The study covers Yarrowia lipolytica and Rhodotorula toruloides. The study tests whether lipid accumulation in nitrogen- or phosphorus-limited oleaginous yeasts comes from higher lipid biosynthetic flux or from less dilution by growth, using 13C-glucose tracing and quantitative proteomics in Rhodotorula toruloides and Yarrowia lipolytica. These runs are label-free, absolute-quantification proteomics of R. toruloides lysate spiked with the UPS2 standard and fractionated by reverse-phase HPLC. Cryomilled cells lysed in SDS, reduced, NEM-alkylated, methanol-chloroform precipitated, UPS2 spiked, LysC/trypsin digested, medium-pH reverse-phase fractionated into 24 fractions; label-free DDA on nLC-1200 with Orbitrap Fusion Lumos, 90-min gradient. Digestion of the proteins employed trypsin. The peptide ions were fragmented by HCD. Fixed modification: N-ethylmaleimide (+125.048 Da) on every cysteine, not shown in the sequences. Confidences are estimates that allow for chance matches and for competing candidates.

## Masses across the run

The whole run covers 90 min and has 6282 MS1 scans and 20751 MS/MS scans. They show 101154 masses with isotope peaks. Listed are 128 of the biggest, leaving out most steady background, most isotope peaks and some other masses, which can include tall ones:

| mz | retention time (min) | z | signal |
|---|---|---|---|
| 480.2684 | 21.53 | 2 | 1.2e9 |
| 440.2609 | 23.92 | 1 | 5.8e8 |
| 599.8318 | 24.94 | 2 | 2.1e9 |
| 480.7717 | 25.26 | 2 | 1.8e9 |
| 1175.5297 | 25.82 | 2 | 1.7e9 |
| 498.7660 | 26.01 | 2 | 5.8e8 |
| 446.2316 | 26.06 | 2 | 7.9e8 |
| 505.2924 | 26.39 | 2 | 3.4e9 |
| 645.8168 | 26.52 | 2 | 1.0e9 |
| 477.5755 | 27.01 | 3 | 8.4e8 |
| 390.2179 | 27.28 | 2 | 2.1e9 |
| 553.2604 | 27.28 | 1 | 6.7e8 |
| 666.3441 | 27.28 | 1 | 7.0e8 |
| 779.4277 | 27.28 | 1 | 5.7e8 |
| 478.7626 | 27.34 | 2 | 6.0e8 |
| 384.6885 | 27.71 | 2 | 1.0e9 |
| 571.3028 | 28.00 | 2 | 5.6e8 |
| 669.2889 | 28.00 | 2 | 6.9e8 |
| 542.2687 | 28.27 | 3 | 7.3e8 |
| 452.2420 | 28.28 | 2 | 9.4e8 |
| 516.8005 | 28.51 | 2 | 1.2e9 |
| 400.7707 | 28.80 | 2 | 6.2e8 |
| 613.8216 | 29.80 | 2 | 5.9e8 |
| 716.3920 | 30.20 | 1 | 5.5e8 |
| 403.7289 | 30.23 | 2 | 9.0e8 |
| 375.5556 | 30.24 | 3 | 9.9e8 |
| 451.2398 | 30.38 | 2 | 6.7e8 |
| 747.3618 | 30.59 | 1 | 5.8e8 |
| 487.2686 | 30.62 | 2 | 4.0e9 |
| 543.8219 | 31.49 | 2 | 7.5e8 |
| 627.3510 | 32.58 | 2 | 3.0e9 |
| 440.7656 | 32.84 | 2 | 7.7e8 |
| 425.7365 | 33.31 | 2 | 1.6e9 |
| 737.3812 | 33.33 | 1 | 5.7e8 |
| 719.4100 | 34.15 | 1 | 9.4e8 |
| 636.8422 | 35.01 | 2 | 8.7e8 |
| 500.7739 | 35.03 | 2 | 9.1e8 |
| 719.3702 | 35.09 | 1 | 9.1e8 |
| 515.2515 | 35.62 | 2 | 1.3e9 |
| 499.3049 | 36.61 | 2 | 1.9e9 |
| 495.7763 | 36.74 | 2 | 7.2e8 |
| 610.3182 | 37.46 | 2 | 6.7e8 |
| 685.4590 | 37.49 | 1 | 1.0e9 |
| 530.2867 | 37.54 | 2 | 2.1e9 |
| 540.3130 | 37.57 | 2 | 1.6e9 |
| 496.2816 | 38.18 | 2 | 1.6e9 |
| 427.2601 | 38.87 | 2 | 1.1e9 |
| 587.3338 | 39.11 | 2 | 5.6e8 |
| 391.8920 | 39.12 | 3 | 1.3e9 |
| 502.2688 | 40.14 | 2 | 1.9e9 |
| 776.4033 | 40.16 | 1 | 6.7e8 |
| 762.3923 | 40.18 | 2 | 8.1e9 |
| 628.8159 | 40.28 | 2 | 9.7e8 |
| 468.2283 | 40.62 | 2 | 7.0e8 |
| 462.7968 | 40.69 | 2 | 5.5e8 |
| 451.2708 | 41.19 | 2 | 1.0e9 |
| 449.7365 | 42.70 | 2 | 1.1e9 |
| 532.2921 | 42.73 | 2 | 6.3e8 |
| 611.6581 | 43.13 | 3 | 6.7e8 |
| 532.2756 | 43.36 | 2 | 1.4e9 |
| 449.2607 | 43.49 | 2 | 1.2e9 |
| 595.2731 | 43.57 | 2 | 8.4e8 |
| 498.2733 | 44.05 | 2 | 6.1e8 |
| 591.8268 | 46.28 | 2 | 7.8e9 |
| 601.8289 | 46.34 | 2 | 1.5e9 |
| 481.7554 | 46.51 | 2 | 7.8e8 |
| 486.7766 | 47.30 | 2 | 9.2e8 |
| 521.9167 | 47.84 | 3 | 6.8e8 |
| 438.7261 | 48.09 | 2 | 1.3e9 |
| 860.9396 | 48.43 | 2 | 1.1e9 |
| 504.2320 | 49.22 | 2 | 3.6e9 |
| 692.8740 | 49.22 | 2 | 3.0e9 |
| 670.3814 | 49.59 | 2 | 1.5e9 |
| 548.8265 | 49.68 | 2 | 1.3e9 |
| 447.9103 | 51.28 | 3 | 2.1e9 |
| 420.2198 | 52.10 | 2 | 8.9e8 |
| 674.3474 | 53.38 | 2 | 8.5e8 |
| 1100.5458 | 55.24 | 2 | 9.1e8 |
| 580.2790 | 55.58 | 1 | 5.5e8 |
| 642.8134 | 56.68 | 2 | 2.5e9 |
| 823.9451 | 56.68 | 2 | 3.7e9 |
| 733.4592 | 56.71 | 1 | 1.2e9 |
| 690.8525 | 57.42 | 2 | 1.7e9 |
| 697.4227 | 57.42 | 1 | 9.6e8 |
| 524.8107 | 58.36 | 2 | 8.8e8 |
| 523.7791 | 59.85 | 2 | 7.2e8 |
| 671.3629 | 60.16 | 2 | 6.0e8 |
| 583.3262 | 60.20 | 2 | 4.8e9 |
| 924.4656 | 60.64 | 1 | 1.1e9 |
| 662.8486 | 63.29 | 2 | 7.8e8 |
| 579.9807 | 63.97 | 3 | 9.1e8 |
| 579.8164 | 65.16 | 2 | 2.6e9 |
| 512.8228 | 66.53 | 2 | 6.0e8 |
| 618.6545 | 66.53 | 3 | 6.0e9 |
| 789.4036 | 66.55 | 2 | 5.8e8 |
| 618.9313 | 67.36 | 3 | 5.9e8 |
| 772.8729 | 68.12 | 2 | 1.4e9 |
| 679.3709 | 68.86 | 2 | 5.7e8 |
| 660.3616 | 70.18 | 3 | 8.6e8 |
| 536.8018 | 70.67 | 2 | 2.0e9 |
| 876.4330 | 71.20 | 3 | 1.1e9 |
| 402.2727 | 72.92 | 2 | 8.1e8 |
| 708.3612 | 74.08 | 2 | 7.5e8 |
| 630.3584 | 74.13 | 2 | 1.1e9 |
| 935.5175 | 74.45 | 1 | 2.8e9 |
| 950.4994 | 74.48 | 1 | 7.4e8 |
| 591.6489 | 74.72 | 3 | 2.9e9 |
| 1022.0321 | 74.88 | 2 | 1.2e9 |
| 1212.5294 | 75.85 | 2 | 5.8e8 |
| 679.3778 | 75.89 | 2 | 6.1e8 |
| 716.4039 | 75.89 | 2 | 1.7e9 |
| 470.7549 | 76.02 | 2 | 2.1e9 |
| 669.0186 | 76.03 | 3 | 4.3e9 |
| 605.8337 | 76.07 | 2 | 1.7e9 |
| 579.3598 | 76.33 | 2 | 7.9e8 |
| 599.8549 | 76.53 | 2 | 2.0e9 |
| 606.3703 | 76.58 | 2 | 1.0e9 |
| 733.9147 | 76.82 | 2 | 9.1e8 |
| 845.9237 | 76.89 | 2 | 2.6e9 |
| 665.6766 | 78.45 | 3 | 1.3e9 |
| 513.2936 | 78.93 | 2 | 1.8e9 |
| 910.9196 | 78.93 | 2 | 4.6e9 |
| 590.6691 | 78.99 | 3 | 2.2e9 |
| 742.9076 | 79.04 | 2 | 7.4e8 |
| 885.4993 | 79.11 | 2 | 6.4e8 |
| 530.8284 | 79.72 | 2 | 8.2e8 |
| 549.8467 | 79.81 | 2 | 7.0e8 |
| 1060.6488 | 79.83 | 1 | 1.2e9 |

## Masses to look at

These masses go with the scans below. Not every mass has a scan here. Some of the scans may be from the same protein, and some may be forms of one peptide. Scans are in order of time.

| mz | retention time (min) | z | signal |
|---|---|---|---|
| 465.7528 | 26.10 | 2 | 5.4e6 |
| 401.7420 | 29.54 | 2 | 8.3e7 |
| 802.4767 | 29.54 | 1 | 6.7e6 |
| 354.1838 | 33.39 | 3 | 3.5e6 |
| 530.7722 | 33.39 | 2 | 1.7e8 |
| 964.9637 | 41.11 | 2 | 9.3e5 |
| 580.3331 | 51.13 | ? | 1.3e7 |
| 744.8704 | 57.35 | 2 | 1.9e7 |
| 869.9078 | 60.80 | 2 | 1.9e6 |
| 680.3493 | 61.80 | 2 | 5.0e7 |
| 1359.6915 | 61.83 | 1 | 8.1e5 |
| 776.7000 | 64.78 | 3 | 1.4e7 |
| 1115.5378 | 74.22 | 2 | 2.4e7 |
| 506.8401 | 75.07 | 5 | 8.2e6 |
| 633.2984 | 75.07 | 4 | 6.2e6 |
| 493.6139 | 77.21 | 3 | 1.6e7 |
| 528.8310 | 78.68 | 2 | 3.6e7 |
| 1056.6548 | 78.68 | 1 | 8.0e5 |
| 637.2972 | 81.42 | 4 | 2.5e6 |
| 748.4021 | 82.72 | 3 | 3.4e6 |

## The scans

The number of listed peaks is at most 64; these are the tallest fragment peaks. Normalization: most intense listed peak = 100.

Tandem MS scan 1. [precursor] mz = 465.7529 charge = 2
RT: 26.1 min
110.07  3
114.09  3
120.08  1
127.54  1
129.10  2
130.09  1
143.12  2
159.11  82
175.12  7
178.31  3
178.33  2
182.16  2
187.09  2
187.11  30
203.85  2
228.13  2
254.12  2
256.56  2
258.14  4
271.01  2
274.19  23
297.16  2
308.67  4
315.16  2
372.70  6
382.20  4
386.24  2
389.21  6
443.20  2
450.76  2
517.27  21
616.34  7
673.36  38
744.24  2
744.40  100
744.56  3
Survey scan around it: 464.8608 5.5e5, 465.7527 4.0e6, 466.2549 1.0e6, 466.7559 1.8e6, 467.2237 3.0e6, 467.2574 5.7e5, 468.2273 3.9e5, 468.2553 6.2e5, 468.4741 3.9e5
Top hit: SVAGVQDVR - 0.99
From: Indole-diterpene biosynthesis protein PaxU (AAT19DRAFT_14396, A0A2T0ABJ5)
Peaks accounted for:
mz,ion
159.11,a2
175.12,y1
187.11,b2
228.13,internal VQ
258.14,b3
274.19,y2
297.16,b4-H2O
308.67,y5^2
315.16,b4
372.70,y7^2
389.21,y3
517.27,y4
616.34,y5
673.36,y6
744.40,y7

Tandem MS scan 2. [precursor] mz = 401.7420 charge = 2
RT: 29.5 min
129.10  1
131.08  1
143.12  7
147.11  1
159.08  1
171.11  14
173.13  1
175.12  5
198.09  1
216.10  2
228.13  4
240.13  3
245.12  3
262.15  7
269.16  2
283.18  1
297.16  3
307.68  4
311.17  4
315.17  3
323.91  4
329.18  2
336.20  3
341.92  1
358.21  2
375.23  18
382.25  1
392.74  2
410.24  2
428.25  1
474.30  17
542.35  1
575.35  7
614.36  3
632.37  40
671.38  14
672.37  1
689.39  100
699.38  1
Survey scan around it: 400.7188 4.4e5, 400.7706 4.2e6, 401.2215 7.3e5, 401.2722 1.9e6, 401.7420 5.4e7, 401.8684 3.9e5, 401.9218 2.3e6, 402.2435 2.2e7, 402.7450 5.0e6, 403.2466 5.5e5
Top hit: LGGTVISR - 0.99
From: Ribosomal protein L18e/L15P (AAT19DRAFT_8950, A0A2T0AIR1)
Peaks accounted for:
mz,ion
131.08,internal GT-CO
143.12,a2
159.08,internal GT
171.11,b2
175.12,y1
198.09,internal GGT-H2O
216.10,internal GGT
228.13,b3
245.12,y2-NH3
262.15,y2
307.68,y6-H2O^2
311.17,b4-H2O
315.17,internal GGTV
329.18,b4
336.20,y7-H2O^2
358.21,y3-NH3
375.23,y3
392.74,parent-H2O^2
410.24,b5-H2O
428.25,b5
474.30,y4
575.35,y5
614.36,y6-H2O
632.37,y6
671.38,y7-H2O
672.37,y7-NH3
689.39,y7

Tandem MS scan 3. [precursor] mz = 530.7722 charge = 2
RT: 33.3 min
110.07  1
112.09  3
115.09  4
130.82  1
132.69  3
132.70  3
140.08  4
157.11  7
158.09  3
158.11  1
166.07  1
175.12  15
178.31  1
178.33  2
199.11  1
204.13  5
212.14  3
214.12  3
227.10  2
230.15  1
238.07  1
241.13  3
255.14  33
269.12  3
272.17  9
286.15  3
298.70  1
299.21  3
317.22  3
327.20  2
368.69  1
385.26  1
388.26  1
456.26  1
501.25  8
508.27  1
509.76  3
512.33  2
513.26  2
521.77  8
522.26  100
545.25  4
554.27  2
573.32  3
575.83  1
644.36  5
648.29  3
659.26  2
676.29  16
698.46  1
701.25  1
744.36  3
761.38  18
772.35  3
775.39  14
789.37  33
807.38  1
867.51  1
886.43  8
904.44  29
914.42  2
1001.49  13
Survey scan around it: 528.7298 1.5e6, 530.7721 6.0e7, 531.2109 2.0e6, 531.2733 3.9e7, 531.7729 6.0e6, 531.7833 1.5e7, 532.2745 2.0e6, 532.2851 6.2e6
Top hit: REMAGMIPR - 0.99
From: Nascent polypeptide-associated complex subunit alpha-like UBA domain-containing protein (AAT19DRAFT_15601, A0A2T0A7P1)
Peaks accounted for:
mz,ion
112.09,imm R-NH3
157.11,y1-H2O
158.09,y1-NH3
175.12,y1
255.14,y2-NH3
269.12,b2-NH3
272.17,y2
286.15,b2
385.26,y3
521.77,parent-H2O^2
522.26,parent-NH3^2
545.25,b5
573.32,y5
644.36,y6
648.29,a6
659.26,b6-NH3
676.29,b6
761.38,a7
772.35,b7-NH3
775.39,y7
789.37,b7
886.43,b8
904.44,y8

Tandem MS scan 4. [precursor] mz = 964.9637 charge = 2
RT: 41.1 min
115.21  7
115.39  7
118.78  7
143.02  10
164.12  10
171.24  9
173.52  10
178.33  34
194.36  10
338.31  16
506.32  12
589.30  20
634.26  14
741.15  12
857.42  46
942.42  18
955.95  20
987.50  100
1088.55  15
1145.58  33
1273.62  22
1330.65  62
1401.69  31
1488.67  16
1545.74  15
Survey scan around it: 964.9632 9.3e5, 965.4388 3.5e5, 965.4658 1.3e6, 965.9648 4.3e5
Top hit: AGSPAGSAGGAGTPMGLSAGQAR - 0.90
From: Histone deacetylation protein Rxt3-domain containing protein (AAT19DRAFT_16766, A0A2T0A499)
Peaks accounted for:
mz,ion
589.30,y6
857.42,y20^2
942.42,b13
955.95,parent-H2O^2
987.50,y10
1088.55,y11
1145.58,y12
1273.62,y14
1330.65,y15
1401.69,y16
1545.74,y18

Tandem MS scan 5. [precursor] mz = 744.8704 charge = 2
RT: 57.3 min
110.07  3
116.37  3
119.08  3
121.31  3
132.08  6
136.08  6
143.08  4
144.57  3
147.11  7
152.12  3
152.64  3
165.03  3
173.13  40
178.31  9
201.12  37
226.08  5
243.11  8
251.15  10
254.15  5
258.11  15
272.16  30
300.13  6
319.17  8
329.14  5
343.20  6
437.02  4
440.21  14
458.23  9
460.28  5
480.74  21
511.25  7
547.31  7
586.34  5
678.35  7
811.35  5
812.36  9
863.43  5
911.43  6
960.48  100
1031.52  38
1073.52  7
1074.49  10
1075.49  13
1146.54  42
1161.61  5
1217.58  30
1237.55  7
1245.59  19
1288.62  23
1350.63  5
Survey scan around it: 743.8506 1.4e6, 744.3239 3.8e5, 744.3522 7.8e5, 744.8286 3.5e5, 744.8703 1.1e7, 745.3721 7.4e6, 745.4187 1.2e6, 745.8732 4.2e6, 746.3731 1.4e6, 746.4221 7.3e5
Top hit: SLAADAPNAMSELAK - 0.99
From: BRO domain-containing protein 1 (FGENESH: predicted gene_11.201, A0A0K3CJJ8)
Peaks accounted for:
mz,ion
147.11,y1
173.13,a2
201.12,b2
254.15,b3-H2O
258.11,internal AAD
272.16,b3
329.14,internal AADA
343.20,b4
440.21,b5-H2O
458.23,b5
460.28,y4
480.74,y9^2
511.25,b6-H2O
547.31,y5
678.35,y6
863.43,y8
960.48,y9
1031.52,y10
1146.54,y11
1217.58,y12
1288.62,y13

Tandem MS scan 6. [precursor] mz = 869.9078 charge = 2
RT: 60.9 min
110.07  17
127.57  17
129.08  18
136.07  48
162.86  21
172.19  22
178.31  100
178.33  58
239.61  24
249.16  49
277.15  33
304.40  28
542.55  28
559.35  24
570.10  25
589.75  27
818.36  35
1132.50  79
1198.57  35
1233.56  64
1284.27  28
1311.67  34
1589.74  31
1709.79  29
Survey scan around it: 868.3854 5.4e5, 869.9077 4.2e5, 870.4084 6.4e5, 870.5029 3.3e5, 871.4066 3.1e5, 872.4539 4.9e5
Top hit: YLTQTWQGGTICDK - 0.90
From: Protein OS-9 homolog (FGENESH: predicted gene_1.559, A0A0K3C794)
Peaks accounted for:
mz,ion
136.07,imm Y
249.16,a2
277.15,b2
818.36,y7
1132.50,y9
1233.56,y10

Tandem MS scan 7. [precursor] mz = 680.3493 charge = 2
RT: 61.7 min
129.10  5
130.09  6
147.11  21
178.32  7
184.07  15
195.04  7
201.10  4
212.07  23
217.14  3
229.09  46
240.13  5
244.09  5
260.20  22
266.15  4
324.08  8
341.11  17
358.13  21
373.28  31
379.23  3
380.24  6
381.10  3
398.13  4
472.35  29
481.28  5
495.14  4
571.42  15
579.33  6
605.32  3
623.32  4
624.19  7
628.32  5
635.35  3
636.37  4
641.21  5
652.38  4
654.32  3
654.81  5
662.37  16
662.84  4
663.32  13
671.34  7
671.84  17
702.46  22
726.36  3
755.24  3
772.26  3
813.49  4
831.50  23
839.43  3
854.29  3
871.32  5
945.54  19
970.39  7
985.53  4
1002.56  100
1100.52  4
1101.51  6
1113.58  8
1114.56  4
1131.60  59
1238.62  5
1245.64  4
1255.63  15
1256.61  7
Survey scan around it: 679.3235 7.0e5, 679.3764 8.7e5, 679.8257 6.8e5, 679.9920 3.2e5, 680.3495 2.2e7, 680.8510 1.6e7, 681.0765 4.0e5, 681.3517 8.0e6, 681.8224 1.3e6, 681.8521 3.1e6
Top hit: NNEGNEMVVLLK - 0.99
From: BY PROTMAP: gi|472584014|gb|EMS21630.1| aminocarboxymuconate-semialdehyde decarboxylase [Rhodosporidium toruloides NP11] gi|647400345|emb|CDR45740.1| RHTO0S11e03928g1_1 [Rhodosporidium toruloides] (FGENESH: predicted gene_3.151, A0A0K3C812)
Peaks accounted for:
mz,ion
129.10,y1-H2O
130.09,y1-NH3
147.11,y1
201.10,a2
212.07,b2-NH3
229.09,b2
244.09,internal NE
260.20,y2
341.11,b3-NH3
358.13,b3
373.28,y3
398.13,b4-NH3
472.35,y4
571.42,y5
623.32,y11^2
641.21,b6-NH3
671.34,parent-H2O^2
671.84,parent-NH3^2
702.46,y6
772.26,b7-NH3
813.49,y7-H2O
831.50,y7
871.32,b8-NH3
945.54,y8
970.39,b9-NH3
985.53,y9-NH3
1002.56,y9
1113.58,y10-H2O
1131.60,y10
1245.64,y11

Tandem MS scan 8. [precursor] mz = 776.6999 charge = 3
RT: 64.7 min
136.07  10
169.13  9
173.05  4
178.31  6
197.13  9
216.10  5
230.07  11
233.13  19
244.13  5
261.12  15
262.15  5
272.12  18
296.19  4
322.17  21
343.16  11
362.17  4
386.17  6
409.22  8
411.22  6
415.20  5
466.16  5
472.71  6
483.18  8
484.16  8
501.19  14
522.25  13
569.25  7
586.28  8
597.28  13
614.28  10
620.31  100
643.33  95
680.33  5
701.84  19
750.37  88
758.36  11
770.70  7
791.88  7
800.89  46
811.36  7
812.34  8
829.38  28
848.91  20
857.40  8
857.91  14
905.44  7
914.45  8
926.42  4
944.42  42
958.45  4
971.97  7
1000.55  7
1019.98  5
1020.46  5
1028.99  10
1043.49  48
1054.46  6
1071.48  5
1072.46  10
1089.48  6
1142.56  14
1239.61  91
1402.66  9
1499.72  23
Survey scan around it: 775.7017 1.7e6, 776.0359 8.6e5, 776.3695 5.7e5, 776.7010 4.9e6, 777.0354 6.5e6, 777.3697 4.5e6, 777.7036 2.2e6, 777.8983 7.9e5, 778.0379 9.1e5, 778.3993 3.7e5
Top hit: DGVNDLNTPYPVVDADPHFSR - 0.99
From: BY PROTMAP: gi|472580641|gb|EMS18425.1| NADH:ubiquinone oxidoreductase 21kD subunit [Rhodosporidium toruloides NP11] gi|647397128|emb|CDR39920.1| RHTO0S04e12024g1_1 [Rhodosporidium toruloides] (FGENESH: predicted gene_8.473, A0A0K3CJC5)
Peaks accounted for:
mz,ion
136.07,imm Y
169.13,internal PV-CO
173.05,b2
197.13,internal PV
216.10,internal NT
230.07,internal ND
233.13,internal PY-CO
244.13,a3
261.12,internal PY
262.15,y2
272.12,b3
296.19,internal PVV
322.17,y5^2
343.16,internal NDL
362.17,internal TPY
386.17,b4
409.22,y3
411.22,internal PVVD
415.20,y7^2
472.71,y8^2
483.18,b5-H2O
484.16,b5-NH3
501.19,b5
522.25,y9^2
586.28,a6
614.28,b6
620.31,y11^2
643.33,y5
701.84,y12^2
750.37,y13^2
758.36,y6
770.70,parent-H2O^3
791.88,y14-H2O^2
800.89,y14^2
811.36,b8-H2O
812.34,b8-NH3
848.91,y15-H2O^2
857.91,y15^2
905.44,y16-H2O^2
914.45,y16^2
926.42,b9
944.42,y8
971.97,y17^2
1019.98,y18-H2O^2
1020.46,y18-NH3^2
1028.99,y18^2
1043.49,y9
1071.48,b10-H2O
1072.46,b10-NH3
1089.48,b10
1142.56,y10
1239.61,y11
1402.66,y12

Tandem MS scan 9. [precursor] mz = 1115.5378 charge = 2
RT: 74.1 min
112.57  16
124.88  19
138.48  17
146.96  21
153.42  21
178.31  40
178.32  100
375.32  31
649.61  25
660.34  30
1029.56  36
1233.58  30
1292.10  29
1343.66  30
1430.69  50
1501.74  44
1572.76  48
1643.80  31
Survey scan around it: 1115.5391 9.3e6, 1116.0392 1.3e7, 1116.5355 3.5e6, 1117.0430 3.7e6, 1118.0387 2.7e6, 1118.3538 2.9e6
Top hit: ESLEQAAASDAQAQGLWEGIR - 0.90
From: BRO domain-containing protein 1 (FGENESH: predicted gene_11.201, A0A0K3CJJ8)
Peaks accounted for:
mz,ion
660.34,y5
1343.66,y12
1430.69,y13
1501.74,y14
1572.76,y15
1643.80,y16

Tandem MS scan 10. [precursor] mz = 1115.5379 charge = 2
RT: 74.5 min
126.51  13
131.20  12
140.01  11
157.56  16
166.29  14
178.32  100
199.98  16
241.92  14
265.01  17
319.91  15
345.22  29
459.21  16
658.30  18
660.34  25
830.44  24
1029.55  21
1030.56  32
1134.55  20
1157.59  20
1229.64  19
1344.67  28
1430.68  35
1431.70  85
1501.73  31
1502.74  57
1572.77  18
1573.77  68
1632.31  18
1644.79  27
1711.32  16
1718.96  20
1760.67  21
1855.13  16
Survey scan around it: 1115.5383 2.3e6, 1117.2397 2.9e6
The same precursor as scan 9 and at about the same time. The peaks in common include that scan's y5, y13, y14 and y15.
Top hit: ESLEQAAASDAQAQGLWEGIR - 0.90
From: BRO domain-containing protein 1 (FGENESH: predicted gene_11.201, A0A0K3CJJ8)
Peaks accounted for:
mz,ion
345.22,y3
459.21,b4
658.30,b6
660.34,y5
830.44,y7
1029.55,y9
1157.59,y10
1430.68,y13
1501.73,y14
1572.77,y15

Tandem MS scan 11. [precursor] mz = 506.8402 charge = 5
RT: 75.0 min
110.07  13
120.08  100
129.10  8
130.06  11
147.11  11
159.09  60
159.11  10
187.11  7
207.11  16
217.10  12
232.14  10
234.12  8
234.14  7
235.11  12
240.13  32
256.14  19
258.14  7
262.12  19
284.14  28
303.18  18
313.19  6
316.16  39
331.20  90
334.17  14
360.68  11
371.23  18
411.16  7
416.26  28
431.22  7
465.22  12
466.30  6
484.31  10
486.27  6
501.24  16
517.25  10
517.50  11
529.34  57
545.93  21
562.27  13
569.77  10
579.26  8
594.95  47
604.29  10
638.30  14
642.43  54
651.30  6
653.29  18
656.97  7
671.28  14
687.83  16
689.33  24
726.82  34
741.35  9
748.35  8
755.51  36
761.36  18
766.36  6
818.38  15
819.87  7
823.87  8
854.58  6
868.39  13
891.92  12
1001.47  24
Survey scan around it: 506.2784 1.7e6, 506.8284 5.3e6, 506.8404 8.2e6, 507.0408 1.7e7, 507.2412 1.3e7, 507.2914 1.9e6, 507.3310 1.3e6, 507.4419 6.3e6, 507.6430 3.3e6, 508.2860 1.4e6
Top hit: FSVMPWFNFVHHPYHGTDPSK - 0.99
From: BY PROTMAP: gi|472580641|gb|EMS18425.1| NADH:ubiquinone oxidoreductase 21kD subunit [Rhodosporidium toruloides NP11] gi|647397128|emb|CDR39920.1| RHTO0S04e12024g1_1 [Rhodosporidium toruloides] (FGENESH: predicted gene_8.473, A0A0K3CJC5)
Peaks accounted for:
mz,ion
110.07,imm H
120.08,imm F
129.10,y1-H2O
147.11,y1
159.09,imm W
159.11,internal SV-CO
187.11,internal SV
207.11,a2
217.10,b2-H2O
234.12,internal FN-CO
234.14,y2
235.11,b2
256.14,internal PW-CO
262.12,internal FN
284.14,internal PW
313.19,y3-H2O
316.16,b3-H2O
331.20,y3
334.17,b3
411.16,internal HGTD
465.22,b4
501.24,y9^2
545.93,y14^3
562.27,b5
569.77,y10^2
594.95,y15^3
604.29,y6
638.30,y11^2
656.97,y16^3
671.28,internal PYHGTD
687.83,y12^2
689.33,y17^3
741.35,y7
748.35,b6
761.36,y13^2
818.38,y14^2
891.92,y15^2
1001.47,y9
Probable second peptide in the scan: GTVLILLAGR, 2+, precursor 506.83. Ions: y2 232.14, b3 258.14, y3 303.18, b4 371.23, y4 416.26, b5 484.31, y5 529.34, y6 642.43, y7 755.51, y8 854.58

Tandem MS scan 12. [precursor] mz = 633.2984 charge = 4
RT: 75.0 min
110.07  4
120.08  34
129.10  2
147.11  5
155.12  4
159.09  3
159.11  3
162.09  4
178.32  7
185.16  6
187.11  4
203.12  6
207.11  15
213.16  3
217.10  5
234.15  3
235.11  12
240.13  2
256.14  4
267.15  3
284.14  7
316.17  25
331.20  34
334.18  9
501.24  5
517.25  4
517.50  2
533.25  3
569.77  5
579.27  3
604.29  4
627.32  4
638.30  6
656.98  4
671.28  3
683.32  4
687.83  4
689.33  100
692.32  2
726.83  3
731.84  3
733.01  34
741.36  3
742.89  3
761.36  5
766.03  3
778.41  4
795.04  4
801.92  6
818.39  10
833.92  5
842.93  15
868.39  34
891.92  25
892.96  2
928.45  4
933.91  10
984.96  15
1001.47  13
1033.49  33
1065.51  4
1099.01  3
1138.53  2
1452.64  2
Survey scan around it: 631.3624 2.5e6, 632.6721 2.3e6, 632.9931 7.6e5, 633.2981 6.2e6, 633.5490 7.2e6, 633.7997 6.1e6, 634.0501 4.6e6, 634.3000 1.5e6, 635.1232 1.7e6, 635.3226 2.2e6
Same neutral mass as scan 11, at another charge and at about the same time. Recurring here: that scan's y10^2, y11^2, y12^2, y13^2, y14^2, y15^2, y16^3 and y17^3.
Top hit: FSVMPWFNFVHHPYHGTDPSK - 0.99
From: BY PROTMAP: gi|472580641|gb|EMS18425.1| NADH:ubiquinone oxidoreductase 21kD subunit [Rhodosporidium toruloides NP11] gi|647397128|emb|CDR39920.1| RHTO0S04e12024g1_1 [Rhodosporidium toruloides] (FGENESH: predicted gene_8.473, A0A0K3CJC5)
Peaks accounted for:
mz,ion
110.07,imm H
120.08,imm F
129.10,y1-H2O
147.11,y1
159.09,imm W
159.11,internal SV-CO
187.11,internal SV
207.11,a2
217.10,b2-H2O
234.15,y2
235.11,b2
256.14,internal PW-CO
284.14,internal PW
316.17,b3-H2O
331.20,y3
334.18,b3
501.24,y9^2
569.77,y10^2
604.29,y6
638.30,y11^2
656.98,y16^3
671.28,internal PYHGTD
687.83,y12^2
689.33,y17^3
692.32,internal PWFNF
733.01,y18^3
761.36,y13^2
766.03,y19^3
795.04,y20^3
818.39,y14^2
891.92,y15^2
984.96,y16^2
1001.47,y9
1033.49,y17^2
1099.01,y18^2
1138.53,y10

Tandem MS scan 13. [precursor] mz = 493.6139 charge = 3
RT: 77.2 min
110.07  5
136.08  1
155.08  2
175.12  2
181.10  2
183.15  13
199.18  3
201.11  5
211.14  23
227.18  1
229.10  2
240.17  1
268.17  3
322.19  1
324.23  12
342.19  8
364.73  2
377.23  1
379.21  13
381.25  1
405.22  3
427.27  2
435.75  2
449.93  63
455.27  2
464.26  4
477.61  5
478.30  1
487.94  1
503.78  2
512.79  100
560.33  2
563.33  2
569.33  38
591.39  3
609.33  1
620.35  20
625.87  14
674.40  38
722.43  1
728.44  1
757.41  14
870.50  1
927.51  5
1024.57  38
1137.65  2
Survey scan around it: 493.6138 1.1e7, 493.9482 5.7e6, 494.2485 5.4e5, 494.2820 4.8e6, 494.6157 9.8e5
Top hit: MPLLPGIHGLQFR - 0.99
From: non-specific serine/threonine protein kinase (FGENESH: predicted gene_9.472, A0A0K3CLD7)
Peaks accounted for:
mz,ion
110.07,imm H
155.08,internal PG
175.12,y1
183.15,internal PL-CO
199.18,internal LL-CO
201.11,a2
211.14,internal PL
227.18,internal LL
229.10,b2
268.17,internal LPG
322.19,y2
324.23,internal PLL
342.19,b3
379.21,y6^2
381.25,internal LLPG
405.22,internal PGIH
427.27,a4
435.75,y7^2
449.93,y12^3
455.27,b4
464.26,y8^2
478.30,internal PLLPG
487.94,parent-NH3^3
512.79,y9^2
563.33,y4
569.33,y10^2
591.39,internal PLLPGI
620.35,y5
625.87,y11^2
674.40,y12^2
722.43,b7
757.41,y6
870.50,y7
927.51,y8
1024.57,y9
1137.65,y10

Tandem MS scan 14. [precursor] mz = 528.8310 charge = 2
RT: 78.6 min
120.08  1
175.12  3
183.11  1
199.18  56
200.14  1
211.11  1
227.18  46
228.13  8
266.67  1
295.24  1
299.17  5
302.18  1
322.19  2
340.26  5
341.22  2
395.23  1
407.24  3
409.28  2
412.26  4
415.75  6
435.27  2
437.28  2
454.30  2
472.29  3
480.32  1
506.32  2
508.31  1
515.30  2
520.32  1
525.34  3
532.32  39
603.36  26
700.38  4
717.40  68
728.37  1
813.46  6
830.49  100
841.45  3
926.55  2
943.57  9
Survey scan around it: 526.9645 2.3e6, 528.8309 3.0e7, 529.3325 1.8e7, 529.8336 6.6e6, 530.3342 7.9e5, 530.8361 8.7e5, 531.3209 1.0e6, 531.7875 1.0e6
Top hit: LLLNAPLFR - 0.99
From: Proteophosphoglycan ppg4 (FGENESH: predicted gene_9.214, A0A0K3CK07)
Peaks accounted for:
mz,ion
120.08,imm F
175.12,y1
199.18,a2
200.14,internal LN-CO
227.18,b2
228.13,internal LN
266.67,y4^2
299.17,internal LNA
302.18,y5^2
322.19,y2
340.26,b3
341.22,internal LLN
407.24,y7-NH3^2
412.26,internal LLNA
415.75,y7^2
435.27,y3
437.28,b4-NH3
454.30,b4
472.29,y8^2
508.31,b5-NH3
515.30,y4-NH3
520.32,parent-NH3^2
525.34,b5
532.32,y4
603.36,y5
700.38,y6-NH3
717.40,y6
813.46,y7-NH3
830.49,y7
926.55,y8-NH3
943.57,y8

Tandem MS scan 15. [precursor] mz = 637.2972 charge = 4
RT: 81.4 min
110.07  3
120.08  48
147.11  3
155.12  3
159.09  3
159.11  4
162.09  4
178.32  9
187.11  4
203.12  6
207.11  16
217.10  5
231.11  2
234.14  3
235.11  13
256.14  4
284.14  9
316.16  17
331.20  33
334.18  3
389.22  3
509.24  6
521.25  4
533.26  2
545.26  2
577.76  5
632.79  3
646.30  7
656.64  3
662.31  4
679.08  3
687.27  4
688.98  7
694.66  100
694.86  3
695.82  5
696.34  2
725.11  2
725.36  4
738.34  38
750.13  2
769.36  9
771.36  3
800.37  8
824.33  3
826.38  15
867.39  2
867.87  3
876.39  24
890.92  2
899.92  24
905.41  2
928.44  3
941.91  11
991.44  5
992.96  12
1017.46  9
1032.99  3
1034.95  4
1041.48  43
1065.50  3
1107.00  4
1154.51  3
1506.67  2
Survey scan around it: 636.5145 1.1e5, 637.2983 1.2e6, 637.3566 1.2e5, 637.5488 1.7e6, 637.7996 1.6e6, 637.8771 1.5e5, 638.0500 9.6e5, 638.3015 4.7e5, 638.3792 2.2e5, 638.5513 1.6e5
Compared with scan 11, the neutral mass is about 16.00 Da heavier. The peaks in common include that scan's b2, b3, y1, y2 and y3. Shifted by that mass, divided by the ion's charge: scan 11's y9 to 1017.46, y9^2 to 509.24, y10^2 to 577.76, y11^2 to 646.30, y12^2 to 695.82.
Top hit: FSVMPWFNFVHHPYH(ox)GTDPSK - 0.65; else FSVMPWFNFVHHP(ox)YHGTDPSK - 0.10
The doubt is over which residue is modified.
From: BY PROTMAP: gi|472580641|gb|EMS18425.1| NADH:ubiquinone oxidoreductase 21kD subunit [Rhodosporidium toruloides NP11] gi|647397128|emb|CDR39920.1| RHTO0S04e12024g1_1 [Rhodosporidium toruloides] (FGENESH: predicted gene_8.473, A0A0K3CJC5), if the peptide is right
Fragments explained for the leading candidate:
mz,ion
110.07,imm H
120.08,imm F
147.11,y1
159.09,imm W
159.11,internal SV-CO
187.11,internal SV
203.12,internal VM-CO
207.11,a2
217.10,b2-H2O
231.11,internal VM
234.14,y2
235.11,b2
256.14,internal PW-CO
284.14,internal PW
316.16,b3-H2O
331.20,y3
334.18,b3
509.24,y9^2
577.76,y10^2
632.79,parent-H2O^4
646.30,y11^2
662.31,y16^3
687.27,internal PYH(ox)GTD
694.66,y17^3
695.82,y12^2
738.34,y18^3
769.36,y13^2
771.36,y19^3
800.37,y20^3
826.38,y14^2
890.92,y15-H2O^2
899.92,y15^2
991.44,b8-H2O
992.96,y16^2
1017.46,y9
1041.48,y17^2
1107.00,y18^2
1154.51,y10

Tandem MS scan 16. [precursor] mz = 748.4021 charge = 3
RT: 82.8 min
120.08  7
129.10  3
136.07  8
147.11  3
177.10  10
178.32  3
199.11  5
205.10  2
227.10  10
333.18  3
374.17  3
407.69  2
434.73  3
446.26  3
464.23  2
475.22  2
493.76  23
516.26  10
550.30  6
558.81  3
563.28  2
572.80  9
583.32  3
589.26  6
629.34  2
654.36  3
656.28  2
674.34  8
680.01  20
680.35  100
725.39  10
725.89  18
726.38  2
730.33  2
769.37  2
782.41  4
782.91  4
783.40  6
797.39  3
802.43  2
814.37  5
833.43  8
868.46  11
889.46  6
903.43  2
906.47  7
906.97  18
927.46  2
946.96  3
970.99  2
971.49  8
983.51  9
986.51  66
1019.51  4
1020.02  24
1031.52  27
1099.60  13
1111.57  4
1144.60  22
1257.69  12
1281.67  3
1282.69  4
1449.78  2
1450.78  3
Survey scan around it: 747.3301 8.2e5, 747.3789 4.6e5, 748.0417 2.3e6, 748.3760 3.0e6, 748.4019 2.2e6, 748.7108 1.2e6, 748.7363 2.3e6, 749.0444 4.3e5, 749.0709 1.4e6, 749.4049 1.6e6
Top hit: KPEPTPFAYILPSDDIQLAK - 0.85; else KPEPTPFAYILPSDDLQLAK - 0.05
Mass alone cannot separate the I and L versions.
From: BY PROTMAP: gi|472586718|gb|EMS24237.1| FAD linked oxidase [Rhodosporidium toruloides NP11] gi|647398131|emb|CDR41758.1| RHTO0S06e05688g1_1 [Rhodosporidium toruloides] (FGENESH: predicted gene_3.410, A0A0K3CB30)
Fragments explained for the leading candidate:
mz,ion
120.08,imm F
129.10,y1-H2O
136.07,imm Y
147.11,y1
434.73,b8^2
493.76,y9^2
516.26,b9^2
550.30,y10^2
572.80,b10^2
629.34,b11^2
656.28,internal PSDDIQ
802.43,y7
868.46,b8
889.46,y8
986.51,y9
1031.52,b9
1099.60,y10
1144.60,b10
1257.69,b11

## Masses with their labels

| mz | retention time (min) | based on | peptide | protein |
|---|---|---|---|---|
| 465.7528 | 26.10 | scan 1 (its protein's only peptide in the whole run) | SVAGVQDVR | Indole-diterpene biosynthesis protein PaxU (A0A2T0ABJ5) (rests on one peptide) |
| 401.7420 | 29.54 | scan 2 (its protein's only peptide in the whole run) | LGGTVISR | Ribosomal protein L18e/L15P (A0A2T0AIR1) (rests on one peptide) |
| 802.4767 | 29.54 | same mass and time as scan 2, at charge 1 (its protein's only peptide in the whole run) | LGGTVISR | Ribosomal protein L18e/L15P (A0A2T0AIR1) (rests on one peptide) |
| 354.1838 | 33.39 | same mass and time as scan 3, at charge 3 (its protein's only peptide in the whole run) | REMAGMIPR | Nascent polypeptide-associated complex subunit alpha-like UBA domain-containing protein (A0A2T0A7P1) (rests on one peptide) |
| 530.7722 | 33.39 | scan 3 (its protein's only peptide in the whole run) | REMAGMIPR | Nascent polypeptide-associated complex subunit alpha-like UBA domain-containing protein (A0A2T0A7P1) (rests on one peptide) |
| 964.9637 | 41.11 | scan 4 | AGSPAGSAGGAGTPMGLSAGQAR | Histone deacetylation protein Rxt3-domain containing protein (A0A2T0A499) |
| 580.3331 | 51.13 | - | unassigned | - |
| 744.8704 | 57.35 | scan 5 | SLAADAPNAMSELAK | BRO domain-containing protein 1 (A0A0K3CJJ8) |
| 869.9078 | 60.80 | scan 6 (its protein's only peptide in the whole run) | YLTQTWQGGTICDK | Protein OS-9 homolog (A0A0K3C794) (rests on one peptide) |
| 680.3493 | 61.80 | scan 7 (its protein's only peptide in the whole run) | NNEGNEMVVLLK | BY PROTMAP: gi|472584014|gb|EMS21630.1| aminocarboxymuconate-semialdehyde decarboxylase [Rhodosporidium toruloides NP11] gi|647400345|emb|CDR45740.1| RHTO0S11e03928g1_1 [Rhodosporidium toruloides] (A0A0K3C812) (rests on one peptide) |
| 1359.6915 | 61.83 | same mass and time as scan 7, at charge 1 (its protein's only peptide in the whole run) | NNEGNEMVVLLK | BY PROTMAP: gi|472584014|gb|EMS21630.1| aminocarboxymuconate-semialdehyde decarboxylase [Rhodosporidium toruloides NP11] gi|647400345|emb|CDR45740.1| RHTO0S11e03928g1_1 [Rhodosporidium toruloides] (A0A0K3C812) (rests on one peptide) |
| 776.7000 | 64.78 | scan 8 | DGVNDLNTPYPVVDADPHFSR | BY PROTMAP: gi|472580641|gb|EMS18425.1| NADH:ubiquinone oxidoreductase 21kD subunit [Rhodosporidium toruloides NP11] gi|647397128|emb|CDR39920.1| RHTO0S04e12024g1_1 [Rhodosporidium toruloides] (A0A0K3CJC5) |
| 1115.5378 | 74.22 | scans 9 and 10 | ESLEQAAASDAQAQGLWEGIR | BRO domain-containing protein 1 (A0A0K3CJJ8) |
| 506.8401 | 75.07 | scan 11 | FSVMPWFNFVHHPYHGTDPSK | BY PROTMAP: gi|472580641|gb|EMS18425.1| NADH:ubiquinone oxidoreductase 21kD subunit [Rhodosporidium toruloides NP11] gi|647397128|emb|CDR39920.1| RHTO0S04e12024g1_1 [Rhodosporidium toruloides] (A0A0K3CJC5) |
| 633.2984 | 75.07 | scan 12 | FSVMPWFNFVHHPYHGTDPSK | BY PROTMAP: gi|472580641|gb|EMS18425.1| NADH:ubiquinone oxidoreductase 21kD subunit [Rhodosporidium toruloides NP11] gi|647397128|emb|CDR39920.1| RHTO0S04e12024g1_1 [Rhodosporidium toruloides] (A0A0K3CJC5) |
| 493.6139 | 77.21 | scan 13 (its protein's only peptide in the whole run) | MPLLPGIHGLQFR | non-specific serine/threonine protein kinase (A0A0K3CLD7) (rests on one peptide) |
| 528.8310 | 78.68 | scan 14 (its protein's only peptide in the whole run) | LLLNAPLFR | Proteophosphoglycan ppg4 (A0A0K3CK07) (rests on one peptide) |
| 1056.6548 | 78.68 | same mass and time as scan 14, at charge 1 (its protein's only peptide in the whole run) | LLLNAPLFR | Proteophosphoglycan ppg4 (A0A0K3CK07) (rests on one peptide) |
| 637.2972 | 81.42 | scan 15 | FSVMPWFNFVHHPYH(ox)GTDPSK (uncertain) | BY PROTMAP: gi|472580641|gb|EMS18425.1| NADH:ubiquinone oxidoreductase 21kD subunit [Rhodosporidium toruloides NP11] gi|647397128|emb|CDR39920.1| RHTO0S04e12024g1_1 [Rhodosporidium toruloides] (A0A0K3CJC5), if the peptide is right |
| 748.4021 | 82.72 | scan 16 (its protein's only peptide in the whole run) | KPEPTPFAYILPSDDIQLAK | BY PROTMAP: gi|472586718|gb|EMS24237.1| FAD linked oxidase [Rhodosporidium toruloides NP11] gi|647398131|emb|CDR41758.1| RHTO0S06e05688g1_1 [Rhodosporidium toruloides] (A0A0K3CB30) (rests on one peptide) |

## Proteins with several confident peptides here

- Scans 5, 9 and 10: 2 peptides of BRO domain-containing protein 1 (FGENESH: predicted gene_11.201, A0A0K3CJJ8). These scans cover residues 295-309 and 523-543 of its 965 residues.
- Scans 8, 11 and 12: 2 peptides of BY PROTMAP: gi|472580641|gb|EMS18425.1| NADH:ubiquinone oxidoreductase 21kD subunit [Rhodosporidium toruloides NP11] gi|647397128|emb|CDR39920.1| RHTO0S04e12024g1_1 [Rhodosporidium toruloides] (FGENESH: predicted gene_8.473, A0A0K3CJC5). These scans cover residues 5-25 and 144-164 of its 169 residues. Scan 15 may belong here too.